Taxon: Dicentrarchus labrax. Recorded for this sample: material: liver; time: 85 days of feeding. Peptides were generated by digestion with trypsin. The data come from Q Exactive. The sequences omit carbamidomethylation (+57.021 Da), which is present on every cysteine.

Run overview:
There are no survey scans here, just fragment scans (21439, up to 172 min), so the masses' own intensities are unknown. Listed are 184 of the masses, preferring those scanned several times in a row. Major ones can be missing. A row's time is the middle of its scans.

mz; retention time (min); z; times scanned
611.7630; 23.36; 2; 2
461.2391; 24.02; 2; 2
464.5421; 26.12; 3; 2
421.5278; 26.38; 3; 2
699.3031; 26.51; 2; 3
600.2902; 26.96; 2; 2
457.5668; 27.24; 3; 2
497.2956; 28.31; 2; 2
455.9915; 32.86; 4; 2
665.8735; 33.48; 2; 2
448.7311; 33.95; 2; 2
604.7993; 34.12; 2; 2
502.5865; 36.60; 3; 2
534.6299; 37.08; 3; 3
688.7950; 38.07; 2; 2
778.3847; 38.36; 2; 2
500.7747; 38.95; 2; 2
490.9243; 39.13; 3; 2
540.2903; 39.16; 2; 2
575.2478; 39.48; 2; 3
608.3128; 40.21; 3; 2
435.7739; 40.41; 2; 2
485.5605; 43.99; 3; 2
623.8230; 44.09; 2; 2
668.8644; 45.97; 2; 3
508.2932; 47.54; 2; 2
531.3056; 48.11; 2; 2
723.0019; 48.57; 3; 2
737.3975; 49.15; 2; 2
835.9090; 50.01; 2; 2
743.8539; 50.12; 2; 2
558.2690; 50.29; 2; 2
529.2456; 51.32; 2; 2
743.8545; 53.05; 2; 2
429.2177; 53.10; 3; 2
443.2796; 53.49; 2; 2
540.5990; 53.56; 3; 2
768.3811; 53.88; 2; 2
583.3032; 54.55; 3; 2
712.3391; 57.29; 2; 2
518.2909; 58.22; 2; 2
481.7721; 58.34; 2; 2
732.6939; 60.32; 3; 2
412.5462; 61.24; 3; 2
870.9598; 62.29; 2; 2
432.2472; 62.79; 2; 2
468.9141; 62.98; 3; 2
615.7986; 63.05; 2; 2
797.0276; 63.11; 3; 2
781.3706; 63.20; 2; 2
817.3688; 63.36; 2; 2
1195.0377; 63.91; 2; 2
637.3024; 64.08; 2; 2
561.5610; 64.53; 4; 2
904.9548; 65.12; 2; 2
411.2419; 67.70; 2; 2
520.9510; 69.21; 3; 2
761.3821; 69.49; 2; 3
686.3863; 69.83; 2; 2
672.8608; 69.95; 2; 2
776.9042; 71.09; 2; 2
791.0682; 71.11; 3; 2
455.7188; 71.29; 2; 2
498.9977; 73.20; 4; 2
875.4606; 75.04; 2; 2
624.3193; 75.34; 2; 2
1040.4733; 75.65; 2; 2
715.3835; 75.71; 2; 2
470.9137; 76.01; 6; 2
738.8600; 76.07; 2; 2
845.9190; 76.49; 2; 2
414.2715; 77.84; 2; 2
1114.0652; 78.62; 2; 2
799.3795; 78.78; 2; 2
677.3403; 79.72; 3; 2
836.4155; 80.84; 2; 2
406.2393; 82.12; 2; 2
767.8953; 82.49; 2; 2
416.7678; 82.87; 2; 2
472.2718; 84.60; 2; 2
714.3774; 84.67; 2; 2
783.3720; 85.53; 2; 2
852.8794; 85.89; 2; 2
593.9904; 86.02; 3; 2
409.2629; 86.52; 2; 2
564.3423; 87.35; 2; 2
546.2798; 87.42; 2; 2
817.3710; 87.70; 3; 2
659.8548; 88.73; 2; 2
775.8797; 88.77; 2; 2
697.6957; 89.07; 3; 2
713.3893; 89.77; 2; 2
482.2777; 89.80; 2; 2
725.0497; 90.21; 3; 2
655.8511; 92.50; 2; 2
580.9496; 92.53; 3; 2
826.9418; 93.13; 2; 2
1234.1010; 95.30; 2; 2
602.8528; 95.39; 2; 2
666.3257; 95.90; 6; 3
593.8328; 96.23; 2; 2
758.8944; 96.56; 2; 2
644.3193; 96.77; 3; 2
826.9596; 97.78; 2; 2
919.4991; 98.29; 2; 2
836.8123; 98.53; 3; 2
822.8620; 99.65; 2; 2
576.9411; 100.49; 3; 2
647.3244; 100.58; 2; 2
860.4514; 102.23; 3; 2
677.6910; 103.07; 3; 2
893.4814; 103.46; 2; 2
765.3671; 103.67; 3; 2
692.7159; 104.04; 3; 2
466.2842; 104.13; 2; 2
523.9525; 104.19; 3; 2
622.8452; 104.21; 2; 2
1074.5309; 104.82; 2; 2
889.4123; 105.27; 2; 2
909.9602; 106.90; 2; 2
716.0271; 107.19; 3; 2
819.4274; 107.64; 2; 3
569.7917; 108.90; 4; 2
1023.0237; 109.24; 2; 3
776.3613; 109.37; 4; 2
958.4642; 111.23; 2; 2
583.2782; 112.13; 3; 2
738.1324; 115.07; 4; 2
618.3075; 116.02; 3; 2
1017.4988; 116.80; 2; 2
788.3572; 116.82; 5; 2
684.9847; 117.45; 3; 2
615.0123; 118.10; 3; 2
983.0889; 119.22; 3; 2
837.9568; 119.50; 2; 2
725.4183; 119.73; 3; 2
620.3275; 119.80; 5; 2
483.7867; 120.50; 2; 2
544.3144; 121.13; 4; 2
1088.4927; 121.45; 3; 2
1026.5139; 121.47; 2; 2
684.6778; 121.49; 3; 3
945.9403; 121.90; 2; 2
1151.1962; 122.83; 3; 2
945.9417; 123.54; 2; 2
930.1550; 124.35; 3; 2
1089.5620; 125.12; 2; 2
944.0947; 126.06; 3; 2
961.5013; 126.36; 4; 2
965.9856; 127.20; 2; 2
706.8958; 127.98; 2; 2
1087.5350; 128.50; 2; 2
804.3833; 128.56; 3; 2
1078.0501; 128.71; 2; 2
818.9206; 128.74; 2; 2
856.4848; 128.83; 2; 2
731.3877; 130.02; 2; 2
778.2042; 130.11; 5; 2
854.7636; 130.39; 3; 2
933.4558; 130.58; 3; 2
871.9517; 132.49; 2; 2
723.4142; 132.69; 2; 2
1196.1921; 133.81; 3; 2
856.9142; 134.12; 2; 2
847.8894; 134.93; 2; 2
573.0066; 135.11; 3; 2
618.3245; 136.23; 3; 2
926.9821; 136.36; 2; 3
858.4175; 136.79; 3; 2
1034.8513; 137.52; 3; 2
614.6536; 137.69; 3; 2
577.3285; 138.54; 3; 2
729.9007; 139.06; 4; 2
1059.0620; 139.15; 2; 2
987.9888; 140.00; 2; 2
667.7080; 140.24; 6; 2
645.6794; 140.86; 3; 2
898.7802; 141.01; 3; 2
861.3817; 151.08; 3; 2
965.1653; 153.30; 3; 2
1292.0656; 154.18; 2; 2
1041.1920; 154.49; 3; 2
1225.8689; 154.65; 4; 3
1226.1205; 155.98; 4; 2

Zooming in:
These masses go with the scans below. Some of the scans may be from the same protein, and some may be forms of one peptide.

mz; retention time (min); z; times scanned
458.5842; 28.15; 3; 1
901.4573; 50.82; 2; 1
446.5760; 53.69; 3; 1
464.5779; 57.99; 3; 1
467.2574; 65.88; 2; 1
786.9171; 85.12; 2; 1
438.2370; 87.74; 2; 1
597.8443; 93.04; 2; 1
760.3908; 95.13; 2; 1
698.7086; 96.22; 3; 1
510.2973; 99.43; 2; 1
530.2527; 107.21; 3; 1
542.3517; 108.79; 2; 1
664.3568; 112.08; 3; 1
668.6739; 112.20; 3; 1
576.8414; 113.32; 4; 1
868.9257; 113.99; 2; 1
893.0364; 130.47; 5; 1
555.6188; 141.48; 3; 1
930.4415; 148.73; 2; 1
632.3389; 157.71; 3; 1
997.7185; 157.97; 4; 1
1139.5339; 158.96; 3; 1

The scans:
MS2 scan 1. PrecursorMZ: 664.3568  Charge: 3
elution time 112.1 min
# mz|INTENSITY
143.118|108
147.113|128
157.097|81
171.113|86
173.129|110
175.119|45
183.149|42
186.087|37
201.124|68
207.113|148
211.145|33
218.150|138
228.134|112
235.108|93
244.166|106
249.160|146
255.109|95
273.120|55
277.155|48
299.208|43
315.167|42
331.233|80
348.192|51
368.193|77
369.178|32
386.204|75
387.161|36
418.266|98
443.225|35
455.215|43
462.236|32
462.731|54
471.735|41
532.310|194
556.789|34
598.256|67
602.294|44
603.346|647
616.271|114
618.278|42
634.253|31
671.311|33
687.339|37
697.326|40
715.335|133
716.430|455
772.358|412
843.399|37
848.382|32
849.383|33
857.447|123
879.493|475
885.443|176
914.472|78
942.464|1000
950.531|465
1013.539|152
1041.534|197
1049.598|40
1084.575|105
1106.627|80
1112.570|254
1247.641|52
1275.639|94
Proposed peptide: DRDQTVGLGVAYIANSIAK
Chance of being right: 99%
Protein: Gelsolin (gsna, A0A8C4GNV4)
Annotated peaks: y1 at 147.11 | y2 at 218.15 | y3 at 331.23 | y4 at 418.27 | y5 at 532.31 | y6 at 603.35 | y7 at 716.43 | y8 at 879.49 | y9 at 950.53 | y10 at 1049.60 | y11 at 1106.63 | b3 at 387.16 | b5 at 616.27 | b6 at 715.34 | b7 at 772.36 | b8 at 885.44 | b8++ at 443.23 | b9 at 942.46 | b9++ at 471.74 | b10 at 1041.53 | b11 at 1112.57 | b11++ at 556.79 | b12 at 1275.64 | y2-NH3 at 201.12 | b2-NH3 at 255.11 | b5-H2O at 598.26 | b6-H2O at 697.33 | b9-H2O++ at 462.73 | b18-NH3++ at 914.47 | a6 at 687.34 | a8 at 857.45 | a10 at 1013.54 | a11 at 1084.58 | a12 at 1247.64 | int GL-CO at 143.12 | int VG at 157.10 | int GL at 171.11 | int AN at 186.09 | int AY-CO at 207.11 | int GLG at 228.13 | int AY at 235.11 | int YI-CO at 249.16 | int ANS at 273.12 | int YI at 277.16 | int NSI at 315.17 | int AYI at 348.19 | int QTVG at 386.20 | int YIAN at 462.24

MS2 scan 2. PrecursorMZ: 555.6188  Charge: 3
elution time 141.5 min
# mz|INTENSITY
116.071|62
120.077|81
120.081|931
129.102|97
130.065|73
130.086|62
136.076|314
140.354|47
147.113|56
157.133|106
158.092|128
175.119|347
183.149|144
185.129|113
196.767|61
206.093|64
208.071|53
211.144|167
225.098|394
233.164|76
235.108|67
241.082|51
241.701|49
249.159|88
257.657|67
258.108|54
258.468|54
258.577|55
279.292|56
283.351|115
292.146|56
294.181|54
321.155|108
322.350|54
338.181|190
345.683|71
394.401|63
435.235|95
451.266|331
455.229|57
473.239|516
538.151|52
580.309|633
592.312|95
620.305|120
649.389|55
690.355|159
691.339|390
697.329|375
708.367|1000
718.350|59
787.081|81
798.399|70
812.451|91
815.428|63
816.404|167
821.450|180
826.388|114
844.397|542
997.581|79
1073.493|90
Proposed peptide: SHPLFDFIQELYR
Chance of being right: 99%
Protein: 5'-3' exoribonuclease (xrn2, A0A8C4FAW2)
Annotated peaks: y1 at 175.12 | y2 at 338.18 | y3 at 451.27 | y4 at 580.31 | y5 at 708.37 | y6 at 821.45 | b2 at 225.10 | b4 at 435.24 | b6 at 697.33 | b7 at 844.40 | y1-NH3 at 158.09 | y2-NH3 at 321.16 | y5-H2O at 690.36 | y5-NH3 at 691.34 | y5-H2O++ at 345.68 | b7-H2O at 826.39 | a7 at 816.40 | int PL-CO at 183.15 | int PL at 211.14 | int QE at 258.11 | int PLFD at 473.24 | int PLFDF at 620.31 | immonium F at 120.08 | immonium Y at 136.08

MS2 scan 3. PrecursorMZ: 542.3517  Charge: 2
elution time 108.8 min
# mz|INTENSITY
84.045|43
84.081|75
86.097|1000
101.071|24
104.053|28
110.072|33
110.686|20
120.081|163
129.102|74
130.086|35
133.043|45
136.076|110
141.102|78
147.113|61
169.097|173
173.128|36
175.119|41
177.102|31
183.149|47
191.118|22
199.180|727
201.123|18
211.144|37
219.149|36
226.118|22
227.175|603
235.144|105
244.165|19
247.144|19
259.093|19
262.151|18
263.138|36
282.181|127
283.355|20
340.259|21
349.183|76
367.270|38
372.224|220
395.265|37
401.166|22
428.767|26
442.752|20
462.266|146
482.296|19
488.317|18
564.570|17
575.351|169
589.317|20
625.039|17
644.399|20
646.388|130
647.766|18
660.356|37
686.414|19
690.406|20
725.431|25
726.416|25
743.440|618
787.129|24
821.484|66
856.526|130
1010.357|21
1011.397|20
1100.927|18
Proposed peptide: no confident match

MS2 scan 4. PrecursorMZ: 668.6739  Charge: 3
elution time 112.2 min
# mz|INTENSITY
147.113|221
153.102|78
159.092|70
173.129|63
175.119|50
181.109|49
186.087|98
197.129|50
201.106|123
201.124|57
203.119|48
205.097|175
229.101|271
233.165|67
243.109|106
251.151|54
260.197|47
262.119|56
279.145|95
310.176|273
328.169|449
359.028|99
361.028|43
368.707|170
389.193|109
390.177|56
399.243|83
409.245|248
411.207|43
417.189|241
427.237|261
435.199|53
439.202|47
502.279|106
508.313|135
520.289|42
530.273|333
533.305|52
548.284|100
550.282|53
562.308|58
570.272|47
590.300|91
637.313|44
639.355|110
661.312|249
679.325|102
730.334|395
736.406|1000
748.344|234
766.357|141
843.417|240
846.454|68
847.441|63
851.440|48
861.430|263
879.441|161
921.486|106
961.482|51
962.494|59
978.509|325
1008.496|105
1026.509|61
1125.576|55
Proposed peptide: EPAHLMSLFGGQPMVVYK
Chance of being right: 99%
Protein: Gelsolin (gsna, A0A8C4GNV4)
Annotated peaks: y1 at 147.11 | y2 at 310.18 | y3 at 409.25 | y4 at 508.31 | y5 at 639.36 | y6 at 736.41 | y6++ at 368.71 | y8 at 921.49 | y9 at 978.51 | y10 at 1125.58 | b4 at 435.20 | b5 at 548.28 | b6 at 679.33 | b7 at 766.36 | b8 at 879.44 | b9 at 1026.51 | y7-NH3 at 847.44 | y9-NH3 at 961.48 | b4-H2O at 417.19 | b5-H2O at 530.27 | b6-H2O at 661.31 | b7-H2O at 748.34 | b8-H2O at 861.43 | b9-H2O at 1008.50 | a5 at 520.29 | a8 at 851.44 | int SL-CO at 173.13 | int GQ at 186.09 | int PM-CO at 201.11 | int SL at 201.12 | int FG at 205.10 | int PM at 229.10 | int GGQ at 243.11 | int HL at 251.15 | int FGG at 262.12 | int PMV at 328.17 | int FGGQ at 390.18 | int PMVV at 427.24 | int PAHLM at 550.28 | int PMVVY at 590.30 | int PAHLMS at 637.31 | y9-NH3 isotope at 962.49

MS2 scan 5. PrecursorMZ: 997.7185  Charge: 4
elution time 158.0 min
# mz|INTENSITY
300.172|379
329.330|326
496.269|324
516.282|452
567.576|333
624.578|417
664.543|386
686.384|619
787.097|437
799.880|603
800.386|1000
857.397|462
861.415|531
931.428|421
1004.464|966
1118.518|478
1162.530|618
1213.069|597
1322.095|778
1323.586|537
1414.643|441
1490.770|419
Proposed peptide: MTPFSALGLELWSMTSDIFFDNFFITDDRNTAER
Chance of being right: 60%
Protein: Calnexin (canx, A0A8C4NQV1), if the peptide is right
Annotated peaks: y7 at 861.42 | y13++ at 799.88 | y14++ at 857.40 | y16++ at 1004.46 | y18++ at 1118.52 | y23++ at 1414.64 | int PFSAL at 516.28 | y13++ isotope at 800.39

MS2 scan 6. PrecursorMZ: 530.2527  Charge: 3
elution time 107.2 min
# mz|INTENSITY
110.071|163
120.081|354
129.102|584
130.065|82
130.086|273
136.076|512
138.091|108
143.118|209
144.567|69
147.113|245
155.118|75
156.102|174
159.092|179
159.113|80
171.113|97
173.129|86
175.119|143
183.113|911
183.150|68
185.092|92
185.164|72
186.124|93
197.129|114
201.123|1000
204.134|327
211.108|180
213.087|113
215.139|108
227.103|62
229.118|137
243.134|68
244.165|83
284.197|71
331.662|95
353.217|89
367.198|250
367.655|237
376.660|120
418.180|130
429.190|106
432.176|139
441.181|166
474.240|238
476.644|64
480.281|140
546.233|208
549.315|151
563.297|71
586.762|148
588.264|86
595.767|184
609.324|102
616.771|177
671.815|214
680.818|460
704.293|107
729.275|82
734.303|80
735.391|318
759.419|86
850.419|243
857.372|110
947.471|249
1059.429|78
Proposed peptide: unidentified

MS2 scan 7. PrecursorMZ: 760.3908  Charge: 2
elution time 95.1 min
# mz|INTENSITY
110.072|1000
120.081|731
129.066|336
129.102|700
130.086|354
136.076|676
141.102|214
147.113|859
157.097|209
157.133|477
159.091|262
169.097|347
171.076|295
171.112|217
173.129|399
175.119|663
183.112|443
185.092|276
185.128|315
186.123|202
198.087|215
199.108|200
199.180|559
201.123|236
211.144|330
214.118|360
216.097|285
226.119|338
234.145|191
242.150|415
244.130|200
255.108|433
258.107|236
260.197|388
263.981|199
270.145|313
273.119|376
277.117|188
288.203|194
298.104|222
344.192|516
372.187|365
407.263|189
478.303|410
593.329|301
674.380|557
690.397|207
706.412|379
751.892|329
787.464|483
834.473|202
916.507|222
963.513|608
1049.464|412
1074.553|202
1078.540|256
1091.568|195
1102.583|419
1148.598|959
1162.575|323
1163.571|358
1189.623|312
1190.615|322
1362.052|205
Proposed peptide: GASGVGQEQIDAFLK
Chance of being right: 99%
Protein: CCR4-NOT transcription complex subunit 1 (A0A8C4HJV9)
Annotated peaks: y1 at 147.11 | y2 at 260.20 | y3 at 407.26 | y4 at 478.30 | y5 at 593.33 | y6 at 706.41 | y7 at 834.47 | y8 at 963.51 | y9 at 1091.57 | y10 at 1148.60 | b2 at 129.07 | b3 at 216.10 | b4 at 273.12 | b5 at 372.19 | y1-H2O at 129.10 | y1-NH3 at 130.09 | y9-NH3 at 1074.55 | b3-H2O at 198.09 | b4-H2O at 255.11 | a5 at 344.19 | int GVG at 214.12 | int SGV-H2O at 226.12 | int SGV at 244.13 | immonium F at 120.08

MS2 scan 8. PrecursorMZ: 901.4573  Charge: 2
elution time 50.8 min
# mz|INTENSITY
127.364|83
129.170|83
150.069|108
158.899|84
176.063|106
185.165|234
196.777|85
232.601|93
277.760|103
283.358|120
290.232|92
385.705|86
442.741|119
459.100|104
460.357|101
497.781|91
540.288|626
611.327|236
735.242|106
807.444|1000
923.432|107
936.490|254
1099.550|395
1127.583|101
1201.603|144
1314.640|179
Proposed peptide: LVSTSNTYEPVAPGNPR
Chance of being right: 90%
Protein: Thiamine pyrophosphokinase 1 (TPK1, E6ZIH3)
Annotated peaks: y5 at 540.29 | y6 at 611.33 | y8 at 807.44 | y9 at 936.49 | y10 at 1099.55 | y12 at 1314.64 | a2 at 185.17

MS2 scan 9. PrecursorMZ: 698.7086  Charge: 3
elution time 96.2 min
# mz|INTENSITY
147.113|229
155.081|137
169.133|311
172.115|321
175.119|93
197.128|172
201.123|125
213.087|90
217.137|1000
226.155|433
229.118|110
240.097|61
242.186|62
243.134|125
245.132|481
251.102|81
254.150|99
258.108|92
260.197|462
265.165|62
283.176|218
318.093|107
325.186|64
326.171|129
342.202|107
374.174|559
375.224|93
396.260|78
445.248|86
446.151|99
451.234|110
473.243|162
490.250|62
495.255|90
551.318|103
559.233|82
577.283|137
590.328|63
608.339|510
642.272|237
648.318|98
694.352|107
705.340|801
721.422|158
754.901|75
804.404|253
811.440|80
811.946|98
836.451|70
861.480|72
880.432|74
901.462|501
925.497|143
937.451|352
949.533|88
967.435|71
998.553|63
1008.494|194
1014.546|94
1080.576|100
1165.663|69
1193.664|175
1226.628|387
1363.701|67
Proposed peptide: MLEVLGPKPDLPVGASDDIK
Chance of being right: 99%
Protein: Gelsolin (gsna, A0A8C4GNV4)
Annotated peaks: y1 at 147.11 | y2 at 260.20 | y3 at 375.22 | y4 at 490.25 | y5 at 577.28 | y6 at 648.32 | y7 at 705.34 | y8 at 804.40 | y9 at 901.46 | y9++ at 451.23 | y10 at 1014.55 | y12 at 1226.63 | y15++ at 754.90 | y16++ at 811.44 | y18++ at 925.50 | b2 at 245.13 | b3 at 374.17 | b4 at 473.24 | b10 at 1080.58 | b11 at 1193.66 | y2-H2O at 242.19 | a2 at 217.14 | a4 at 445.25 | a11 at 1165.66 | int GP at 155.08 | int PV-CO at 169.13 | int PV at 197.13 | int EV-CO at 201.12 | int PD at 213.09 | int PK at 226.16 | int EV at 229.12 | int LE at 243.13 | int PVG at 254.15 | int GPK at 283.18 | int SDD at 318.09 | int PVGA at 325.19 | int PDL at 326.17 | int LEV at 342.20 | int LGPK at 396.26 | int PKPDL at 551.32 | y16++ isotope at 811.95

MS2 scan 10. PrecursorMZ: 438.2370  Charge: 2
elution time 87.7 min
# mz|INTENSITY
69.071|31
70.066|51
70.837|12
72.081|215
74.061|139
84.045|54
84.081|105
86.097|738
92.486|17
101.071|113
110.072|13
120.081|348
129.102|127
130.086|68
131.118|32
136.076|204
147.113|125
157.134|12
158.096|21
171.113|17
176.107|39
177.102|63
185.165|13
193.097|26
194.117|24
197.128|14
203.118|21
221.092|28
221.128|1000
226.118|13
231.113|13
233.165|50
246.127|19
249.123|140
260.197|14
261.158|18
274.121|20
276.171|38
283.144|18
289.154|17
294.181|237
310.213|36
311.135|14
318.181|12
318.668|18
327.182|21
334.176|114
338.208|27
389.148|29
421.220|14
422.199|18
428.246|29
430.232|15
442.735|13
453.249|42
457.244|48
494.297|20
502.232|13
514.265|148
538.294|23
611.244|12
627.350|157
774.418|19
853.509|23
Proposed peptide: TFLGYFK
Chance of being right: 99%
Protein: Gelsolin (gsna, A0A8C4GNV4)
Annotated peaks: y1 at 147.11 | y2 at 294.18 | y3 at 457.24 | y4 at 514.27 | y5 at 627.35 | y6 at 774.42 | b2 at 249.12 | y1-H2O at 129.10 | y1-NH3 at 130.09 | y2-H2O at 276.17 | b2-H2O at 231.11 | a1 at 74.06 | a2 at 221.13 | int LG at 171.11 | int GY-CO at 193.10 | int GY at 221.09 | int FL-CO at 233.17 | int FL at 261.16 | int FLG at 318.18 | int LGY at 334.18 | immonium K-NH3 at 84.08 | immonium L/I at 86.10 | immonium F at 120.08 | immonium Y at 136.08

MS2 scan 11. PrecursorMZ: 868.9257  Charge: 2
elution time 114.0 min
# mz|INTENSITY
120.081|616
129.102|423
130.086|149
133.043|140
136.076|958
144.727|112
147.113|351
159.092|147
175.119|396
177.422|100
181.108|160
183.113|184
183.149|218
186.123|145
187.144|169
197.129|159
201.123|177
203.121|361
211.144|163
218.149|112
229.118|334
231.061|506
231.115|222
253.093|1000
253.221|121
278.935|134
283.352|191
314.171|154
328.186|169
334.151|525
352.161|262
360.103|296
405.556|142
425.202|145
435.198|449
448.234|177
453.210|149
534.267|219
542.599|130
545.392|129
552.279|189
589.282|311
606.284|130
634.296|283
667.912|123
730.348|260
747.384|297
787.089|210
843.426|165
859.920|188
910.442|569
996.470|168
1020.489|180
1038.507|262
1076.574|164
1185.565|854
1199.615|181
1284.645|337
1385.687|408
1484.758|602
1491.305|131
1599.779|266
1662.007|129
Proposed peptide: HDVTVFQYIGELCR
Chance of being right: 99%
Protein: long-chain-fatty-acid--CoA ligase (A0A8P4GLC7)
Annotated peaks: y1 at 175.12 | y3 at 448.23 | y5 at 634.30 | y6 at 747.38 | y7 at 910.44 | y8 at 1038.51 | y9 at 1185.57 | y10 at 1284.65 | y11 at 1385.69 | y12 at 1484.76 | y13 at 1599.78 | b2 at 253.09 | b3 at 352.16 | b4 at 453.21 | b5 at 552.28 | y6-NH3 at 730.35 | y8-H2O at 1020.49 | b3-H2O at 334.15 | b4-H2O at 435.20 | b5-H2O at 534.27 | parent-H2O++ at 859.92 | int VT-H2O at 183.11 | int VT at 201.12 | immonium F at 120.08 | immonium C(cam) at 133.04 | immonium Y at 136.08

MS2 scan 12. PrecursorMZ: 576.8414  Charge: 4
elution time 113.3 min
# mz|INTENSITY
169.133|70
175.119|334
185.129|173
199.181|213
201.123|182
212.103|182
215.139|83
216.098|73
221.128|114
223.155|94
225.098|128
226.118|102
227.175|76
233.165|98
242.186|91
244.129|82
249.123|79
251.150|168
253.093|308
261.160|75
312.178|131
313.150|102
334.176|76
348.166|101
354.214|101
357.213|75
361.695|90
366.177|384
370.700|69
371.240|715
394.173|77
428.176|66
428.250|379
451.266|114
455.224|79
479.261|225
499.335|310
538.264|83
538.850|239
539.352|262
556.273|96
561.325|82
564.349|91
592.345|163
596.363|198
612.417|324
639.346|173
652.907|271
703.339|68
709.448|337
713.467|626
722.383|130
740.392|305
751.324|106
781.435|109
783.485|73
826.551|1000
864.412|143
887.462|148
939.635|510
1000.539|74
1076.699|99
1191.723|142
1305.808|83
Proposed peptide: ALKDPNTFLIDHLLTLKPVR
Chance of being right: 99%
Protein: Eukaryotic translation initiation factor 3 subunit M (EIF3M, A0A8P4KPK7)
Annotated peaks: y1 at 175.12 | y3 at 371.24 | y4 at 499.34 | y5 at 612.42 | y6 at 713.47 | y7 at 826.55 | y8 at 939.64 | y9 at 1076.70 | y9++ at 538.85 | y10 at 1191.72 | y10++ at 596.36 | y11++ at 652.91 | y12++ at 709.45 | b2 at 185.13 | b4 at 428.25 | b6 at 639.35 | b7 at 740.39 | b7++ at 370.70 | b8 at 887.46 | b9 at 1000.54 | y3-NH3 at 354.21 | b7-H2O at 722.38 | b7-H2O++ at 361.70 | int LI-CO at 199.18 | int PN at 212.10 | int LT at 215.14 | int NT at 216.10 | int TF-CO at 221.13 | int HL-CO at 223.16 | int DH-CO at 225.10 | int LI at 227.18 | int FL-CO at 233.17 | int LK at 242.19 | int KD at 244.13 | int TF at 249.12 | int HL at 251.15 | int DH at 253.09 | int FL at 261.16 | int PNT at 313.15 | int LKD at 357.21 | int IDH at 366.18 | int DPNT at 428.18 | int KDPN at 455.22 | int LIDH at 479.26 | y9++ isotope at 539.35

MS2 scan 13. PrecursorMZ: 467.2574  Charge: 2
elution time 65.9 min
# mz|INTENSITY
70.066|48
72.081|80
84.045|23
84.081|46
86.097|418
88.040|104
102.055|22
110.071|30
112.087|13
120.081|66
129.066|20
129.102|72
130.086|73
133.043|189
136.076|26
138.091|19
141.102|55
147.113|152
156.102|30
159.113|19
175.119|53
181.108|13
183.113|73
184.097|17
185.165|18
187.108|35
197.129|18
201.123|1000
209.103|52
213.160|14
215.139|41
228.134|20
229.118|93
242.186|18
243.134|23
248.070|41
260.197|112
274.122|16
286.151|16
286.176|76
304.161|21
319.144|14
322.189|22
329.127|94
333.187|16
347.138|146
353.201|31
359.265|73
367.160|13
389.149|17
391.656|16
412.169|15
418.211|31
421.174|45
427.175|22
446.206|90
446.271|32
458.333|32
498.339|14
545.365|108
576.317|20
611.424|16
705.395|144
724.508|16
Proposed peptide: DLCSVVIK
Chance of being right: 99%
Protein: Acetyl-CoA acetyltransferase 2 (A0A8C4HHW6)
Annotated peaks: y1 at 147.11 | y2 at 260.20 | y3 at 359.27 | y4 at 458.33 | y5 at 545.37 | y6 at 705.40 | y6++ at 353.20 | b2 at 229.12 | b3 at 389.15 | y1-H2O at 129.10 | y1-NH3 at 130.09 | y2-H2O at 242.19 | a1 at 88.04 | a2 at 201.12 | int SV-CO at 159.11 | int VI-CO at 185.17 | int SV at 187.11 | int VI at 213.16 | int CS at 248.07 | int LC at 274.12 | int SVV at 286.18 | int CSV-H2O at 329.13 | int CSV at 347.14 | int CSVV at 446.21 | immonium V at 72.08 | immonium K-NH3 at 84.08 | immonium L/I at 86.10 | immonium C(cam) at 133.04

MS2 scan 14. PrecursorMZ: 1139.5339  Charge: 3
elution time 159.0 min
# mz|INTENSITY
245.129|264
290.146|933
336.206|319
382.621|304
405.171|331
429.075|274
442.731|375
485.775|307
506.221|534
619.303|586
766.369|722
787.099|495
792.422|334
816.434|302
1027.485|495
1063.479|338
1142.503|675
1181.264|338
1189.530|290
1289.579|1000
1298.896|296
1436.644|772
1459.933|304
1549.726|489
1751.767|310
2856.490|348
Proposed peptide: MTPFSALGLELWSMTSDIFFDNFFITDDR
Chance of being right: 90%
Protein: Calnexin (canx, A0A8C4NQV1)
Annotated peaks: y2 at 290.15 | y3 at 405.17 | y4 at 506.22 | y5 at 619.30 | y6 at 766.37 | y8 at 1027.49 | y9 at 1142.50 | y10 at 1289.58 | y11 at 1436.64 | y12 at 1549.73 | y14 at 1751.77 | int PF at 245.13

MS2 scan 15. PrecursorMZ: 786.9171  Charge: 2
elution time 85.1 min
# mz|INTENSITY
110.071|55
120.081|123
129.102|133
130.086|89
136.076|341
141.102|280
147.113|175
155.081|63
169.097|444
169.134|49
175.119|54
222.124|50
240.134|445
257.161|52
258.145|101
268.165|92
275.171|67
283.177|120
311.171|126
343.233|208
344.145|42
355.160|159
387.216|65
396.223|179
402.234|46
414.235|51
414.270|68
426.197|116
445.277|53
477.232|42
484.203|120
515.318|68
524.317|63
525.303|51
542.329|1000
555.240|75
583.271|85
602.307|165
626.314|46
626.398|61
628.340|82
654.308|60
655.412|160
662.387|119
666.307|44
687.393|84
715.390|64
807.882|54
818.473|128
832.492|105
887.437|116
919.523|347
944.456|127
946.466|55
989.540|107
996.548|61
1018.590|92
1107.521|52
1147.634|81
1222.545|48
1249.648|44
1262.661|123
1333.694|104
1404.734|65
Proposed peptide: none found

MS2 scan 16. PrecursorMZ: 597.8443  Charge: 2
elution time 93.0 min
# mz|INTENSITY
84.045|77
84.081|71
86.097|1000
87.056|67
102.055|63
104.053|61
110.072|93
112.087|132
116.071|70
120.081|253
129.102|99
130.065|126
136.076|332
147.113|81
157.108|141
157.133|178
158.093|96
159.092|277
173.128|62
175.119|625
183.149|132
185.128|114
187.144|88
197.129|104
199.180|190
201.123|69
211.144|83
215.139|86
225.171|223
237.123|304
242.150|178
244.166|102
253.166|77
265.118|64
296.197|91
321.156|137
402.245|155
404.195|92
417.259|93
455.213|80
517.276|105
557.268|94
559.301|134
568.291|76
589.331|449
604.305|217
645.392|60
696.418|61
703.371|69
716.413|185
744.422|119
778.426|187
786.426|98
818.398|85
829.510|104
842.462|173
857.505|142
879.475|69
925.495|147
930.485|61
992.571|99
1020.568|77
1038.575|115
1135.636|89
Proposed peptide: none found

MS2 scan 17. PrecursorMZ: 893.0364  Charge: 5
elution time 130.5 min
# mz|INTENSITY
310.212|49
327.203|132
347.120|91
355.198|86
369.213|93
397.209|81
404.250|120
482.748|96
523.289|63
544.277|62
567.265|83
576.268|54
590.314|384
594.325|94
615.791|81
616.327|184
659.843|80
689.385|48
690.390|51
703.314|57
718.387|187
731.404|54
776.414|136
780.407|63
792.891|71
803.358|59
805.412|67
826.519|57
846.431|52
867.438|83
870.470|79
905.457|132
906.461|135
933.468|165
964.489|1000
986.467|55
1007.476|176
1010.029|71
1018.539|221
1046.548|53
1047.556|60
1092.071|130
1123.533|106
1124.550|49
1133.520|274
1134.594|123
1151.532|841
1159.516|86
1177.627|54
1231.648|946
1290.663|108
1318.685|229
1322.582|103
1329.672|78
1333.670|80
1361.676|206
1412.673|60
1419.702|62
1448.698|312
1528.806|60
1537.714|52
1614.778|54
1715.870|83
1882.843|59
Proposed peptide: not identified

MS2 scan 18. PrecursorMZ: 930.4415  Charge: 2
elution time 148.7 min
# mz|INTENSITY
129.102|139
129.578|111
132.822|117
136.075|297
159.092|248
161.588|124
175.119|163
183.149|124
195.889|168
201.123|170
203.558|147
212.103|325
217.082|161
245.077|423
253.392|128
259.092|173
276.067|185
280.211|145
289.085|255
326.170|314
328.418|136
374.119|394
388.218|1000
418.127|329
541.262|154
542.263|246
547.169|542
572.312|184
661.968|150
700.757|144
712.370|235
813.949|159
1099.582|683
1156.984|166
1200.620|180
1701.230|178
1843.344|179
Proposed peptide: (ac)-MDEELTPLDCLLPSGK
Chance of being right: 90%
Protein: Thiamine pyrophosphokinase 1 (TPK1, E6ZIH3)
Annotated peaks: y4 at 388.22 | y10 at 1099.58 | y11 at 1200.62 | b2 at 289.09 | b3 at 418.13 | b4 at 547.17 | y1-H2O at 129.10 | int PLD at 326.17 | int DEE at 374.12 | int PLDCLL at 712.37

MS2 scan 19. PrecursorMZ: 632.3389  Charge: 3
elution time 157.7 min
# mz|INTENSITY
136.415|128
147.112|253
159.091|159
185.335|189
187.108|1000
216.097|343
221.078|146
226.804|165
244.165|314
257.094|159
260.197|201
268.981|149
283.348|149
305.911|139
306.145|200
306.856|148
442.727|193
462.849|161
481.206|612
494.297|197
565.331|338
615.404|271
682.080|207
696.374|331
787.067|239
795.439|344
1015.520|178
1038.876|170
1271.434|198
Proposed peptide: DVNTAIMELLVMAYALK
Chance of being right: 90%
Protein: Ribose-phosphate pyrophosphokinase N-terminal domain-containing protein (LOC127354346, A0A8C4DF07)
Annotated peaks: y1 at 147.11 | y2 at 260.20 | y4 at 494.30 | y5 at 565.33 | y6 at 696.37 | y7 at 795.44 | a2 at 187.11 | int AYA at 306.15

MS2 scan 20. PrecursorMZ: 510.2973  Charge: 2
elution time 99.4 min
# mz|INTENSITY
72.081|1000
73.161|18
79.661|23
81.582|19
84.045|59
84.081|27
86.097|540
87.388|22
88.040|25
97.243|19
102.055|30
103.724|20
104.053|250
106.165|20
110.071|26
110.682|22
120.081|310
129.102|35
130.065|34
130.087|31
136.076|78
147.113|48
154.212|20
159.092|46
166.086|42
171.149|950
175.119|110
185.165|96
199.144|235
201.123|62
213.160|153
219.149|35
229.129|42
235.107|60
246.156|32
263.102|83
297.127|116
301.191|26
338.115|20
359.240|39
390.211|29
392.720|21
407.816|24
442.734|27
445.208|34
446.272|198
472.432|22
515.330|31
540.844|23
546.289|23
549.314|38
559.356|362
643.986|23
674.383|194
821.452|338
Proposed peptide: VVFDLSLAR
Chance of being right: 99%
Protein: histidine--tRNA ligase (hars, A0A8C4GHM4)
Annotated peaks: y1 at 175.12 | y2 at 246.16 | y3 at 359.24 | y4 at 446.27 | y5 at 559.36 | y6 at 674.38 | y7 at 821.45 | b2 at 199.14 | y2-NH3 at 229.13 | a2 at 171.15 | int LS at 201.12 | int FD-CO at 235.11 | int FD at 263.10 | immonium V at 72.08 | immonium L/I at 86.10 | immonium D at 88.04 | immonium F at 120.08

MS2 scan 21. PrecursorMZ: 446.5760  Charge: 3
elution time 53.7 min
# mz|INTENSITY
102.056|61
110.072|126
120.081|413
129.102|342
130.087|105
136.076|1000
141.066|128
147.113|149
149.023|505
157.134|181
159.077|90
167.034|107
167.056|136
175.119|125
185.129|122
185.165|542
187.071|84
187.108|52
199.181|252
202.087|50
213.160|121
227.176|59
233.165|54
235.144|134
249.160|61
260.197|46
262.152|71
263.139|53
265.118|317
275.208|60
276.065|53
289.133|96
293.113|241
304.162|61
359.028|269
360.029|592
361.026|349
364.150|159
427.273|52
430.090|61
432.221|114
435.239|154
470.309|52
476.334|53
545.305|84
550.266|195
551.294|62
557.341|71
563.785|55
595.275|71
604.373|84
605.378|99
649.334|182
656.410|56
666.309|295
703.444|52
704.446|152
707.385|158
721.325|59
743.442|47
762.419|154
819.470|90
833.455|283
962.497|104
Proposed peptide: LVYEALVDCKK
Chance of being right: 99%
Protein: Eukaryotic translation initiation factor 3 subunit M (EIF3M, A0A8P4KPK7)
Annotated peaks: y1 at 147.11 | y2 at 275.21 | y3 at 435.24 | y4 at 550.27 | y5 at 649.33 | y6 at 762.42 | y7 at 833.46 | y8 at 962.50 | b2 at 213.16 | y1-H2O at 129.10 | y1-NH3 at 130.09 | a2 at 185.17 | int YEA at 364.15 | immonium E at 102.06 | immonium Y at 136.08

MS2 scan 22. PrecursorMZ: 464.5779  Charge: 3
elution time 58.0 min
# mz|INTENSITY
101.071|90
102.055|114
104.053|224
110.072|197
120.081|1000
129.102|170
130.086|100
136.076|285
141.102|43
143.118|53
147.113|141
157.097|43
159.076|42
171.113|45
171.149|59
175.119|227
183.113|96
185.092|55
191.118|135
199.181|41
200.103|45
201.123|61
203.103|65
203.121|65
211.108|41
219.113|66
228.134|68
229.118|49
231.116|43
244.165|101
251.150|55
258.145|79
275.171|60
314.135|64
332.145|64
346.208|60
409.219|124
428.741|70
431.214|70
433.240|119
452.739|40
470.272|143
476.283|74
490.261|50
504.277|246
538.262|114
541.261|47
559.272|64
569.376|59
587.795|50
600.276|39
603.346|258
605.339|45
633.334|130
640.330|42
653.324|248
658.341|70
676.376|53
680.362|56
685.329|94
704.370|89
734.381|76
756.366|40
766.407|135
Proposed peptide: TTEVQVMVASAQK
Chance of being right: 99%
Protein: histidine--tRNA ligase (hars, A0A8C4GHM4)
Annotated peaks: y1 at 147.11 | y2 at 275.17 | y3 at 346.21 | y4 at 433.24 | y5 at 504.28 | y6 at 603.35 | y7 at 734.38 | b2 at 203.10 | b3 at 332.15 | b4 at 431.21 | b5 at 559.27 | b6 at 658.34 | y1-H2O at 129.10 | y1-NH3 at 130.09 | y2-NH3 at 258.15 | b2-H2O at 185.09 | b3-H2O at 314.14 | b5-H2O at 541.26 | b6-H2O at 640.33 | immonium Q at 101.07 | immonium E at 102.06 | immonium M at 104.05

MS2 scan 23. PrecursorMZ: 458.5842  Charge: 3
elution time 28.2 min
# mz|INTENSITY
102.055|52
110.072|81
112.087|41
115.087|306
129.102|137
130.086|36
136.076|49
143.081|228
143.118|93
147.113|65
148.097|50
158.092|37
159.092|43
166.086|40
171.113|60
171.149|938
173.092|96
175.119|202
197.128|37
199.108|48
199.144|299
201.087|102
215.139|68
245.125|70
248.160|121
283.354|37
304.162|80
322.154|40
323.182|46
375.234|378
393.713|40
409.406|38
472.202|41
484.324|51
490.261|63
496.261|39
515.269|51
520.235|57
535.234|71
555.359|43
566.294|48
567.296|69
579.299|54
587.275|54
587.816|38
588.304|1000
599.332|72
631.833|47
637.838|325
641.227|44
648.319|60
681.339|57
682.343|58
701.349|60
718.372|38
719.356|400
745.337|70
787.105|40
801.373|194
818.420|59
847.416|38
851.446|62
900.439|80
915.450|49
Proposed peptide: VVATREEVDISR
Chance of being right: 99%
Protein: histidine--tRNA ligase (hars, A0A8C4GHM4)
Annotated peaks: y1 at 175.12 | y3 at 375.23 | y4 at 490.26 | y6 at 718.37 | y7 at 847.42 | y10++ at 588.30 | y11++ at 637.84 | b2 at 199.14 | y1-NH3 at 158.09 | y2-NH3 at 245.13 | y6-NH3 at 701.35 | y10-H2O++ at 579.30 | a2 at 171.15 | int VA-CO at 143.12 | int VA at 171.11 | int AT at 173.09 | immonium E at 102.06 | immonium R-NH3 at 112.09

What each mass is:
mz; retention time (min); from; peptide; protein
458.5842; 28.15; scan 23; VVATREEVDISR; hars
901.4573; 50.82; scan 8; LVSTSNTYEPVAPGNPR; TPK1
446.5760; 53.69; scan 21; LVYEALVDCKK; EIF3M
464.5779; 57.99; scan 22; TTEVQVMVASAQK; hars
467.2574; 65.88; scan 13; DLCSVVIK; Acetyl-CoA acetyltransferase 2 (A0A8C4HHW6)
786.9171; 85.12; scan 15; unknown; -
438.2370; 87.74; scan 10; TFLGYFK; gsna
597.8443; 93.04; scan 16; unknown; -
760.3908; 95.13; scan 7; GASGVGQEQIDAFLK; CCR4-NOT transcription complex subunit 1 (A0A8C4HJV9)
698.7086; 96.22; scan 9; MLEVLGPKPDLPVGASDDIK; gsna
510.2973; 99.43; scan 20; VVFDLSLAR; hars
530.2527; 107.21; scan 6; unknown; -
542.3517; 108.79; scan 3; unknown; -
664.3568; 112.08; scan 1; DRDQTVGLGVAYIANSIAK; gsna
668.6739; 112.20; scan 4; EPAHLMSLFGGQPMVVYK; gsna
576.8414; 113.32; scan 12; ALKDPNTFLIDHLLTLKPVR; EIF3M
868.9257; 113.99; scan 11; HDVTVFQYIGELCR; long-chain-fatty-acid--CoA ligase (A0A8P4GLC7)
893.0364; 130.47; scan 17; unknown; -
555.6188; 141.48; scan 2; SHPLFDFIQELYR; xrn2
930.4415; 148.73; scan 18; (ac)-MDEELTPLDCLLPSGK; TPK1
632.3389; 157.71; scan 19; DVNTAIMELLVMAYALK; Ribose-phosphate pyrophosphokinase N-terminal domain-containing protein (A0A8C4DF07)
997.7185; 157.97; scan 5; MTPFSALGLELWSMTSDIFFDNFFITDDRNTAER (uncertain); canx, if the peptide is right
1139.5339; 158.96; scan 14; MTPFSALGLELWSMTSDIFFDNFFITDDR; canx

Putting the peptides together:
- Scans 1, 4, 9 and 10: 4 peptides of Gelsolin (gsna, A0A8C4GNV4). These scans cover residues 105-111, 219-238, 347-365 and 489-506 of its 739 residues.
- Scans 8 and 18: 2 peptides of Thiamine pyrophosphokinase 1 (TPK1, E6ZIH3). These scans cover residues 1-16 and 212-228 of its 250 residues.
- Scans 12 and 21: 2 peptides of Eukaryotic translation initiation factor 3 subunit M (EIF3M, A0A8P4KPK7). These scans cover residues 187-197 and 231-250 of its 395 residues.
- Scans 20, 22 and 23: 3 peptides of histidine--tRNA ligase (hars, A0A8C4GHM4). These scans cover residues 325-333, 423-435 and 497-508 of its 522 residues.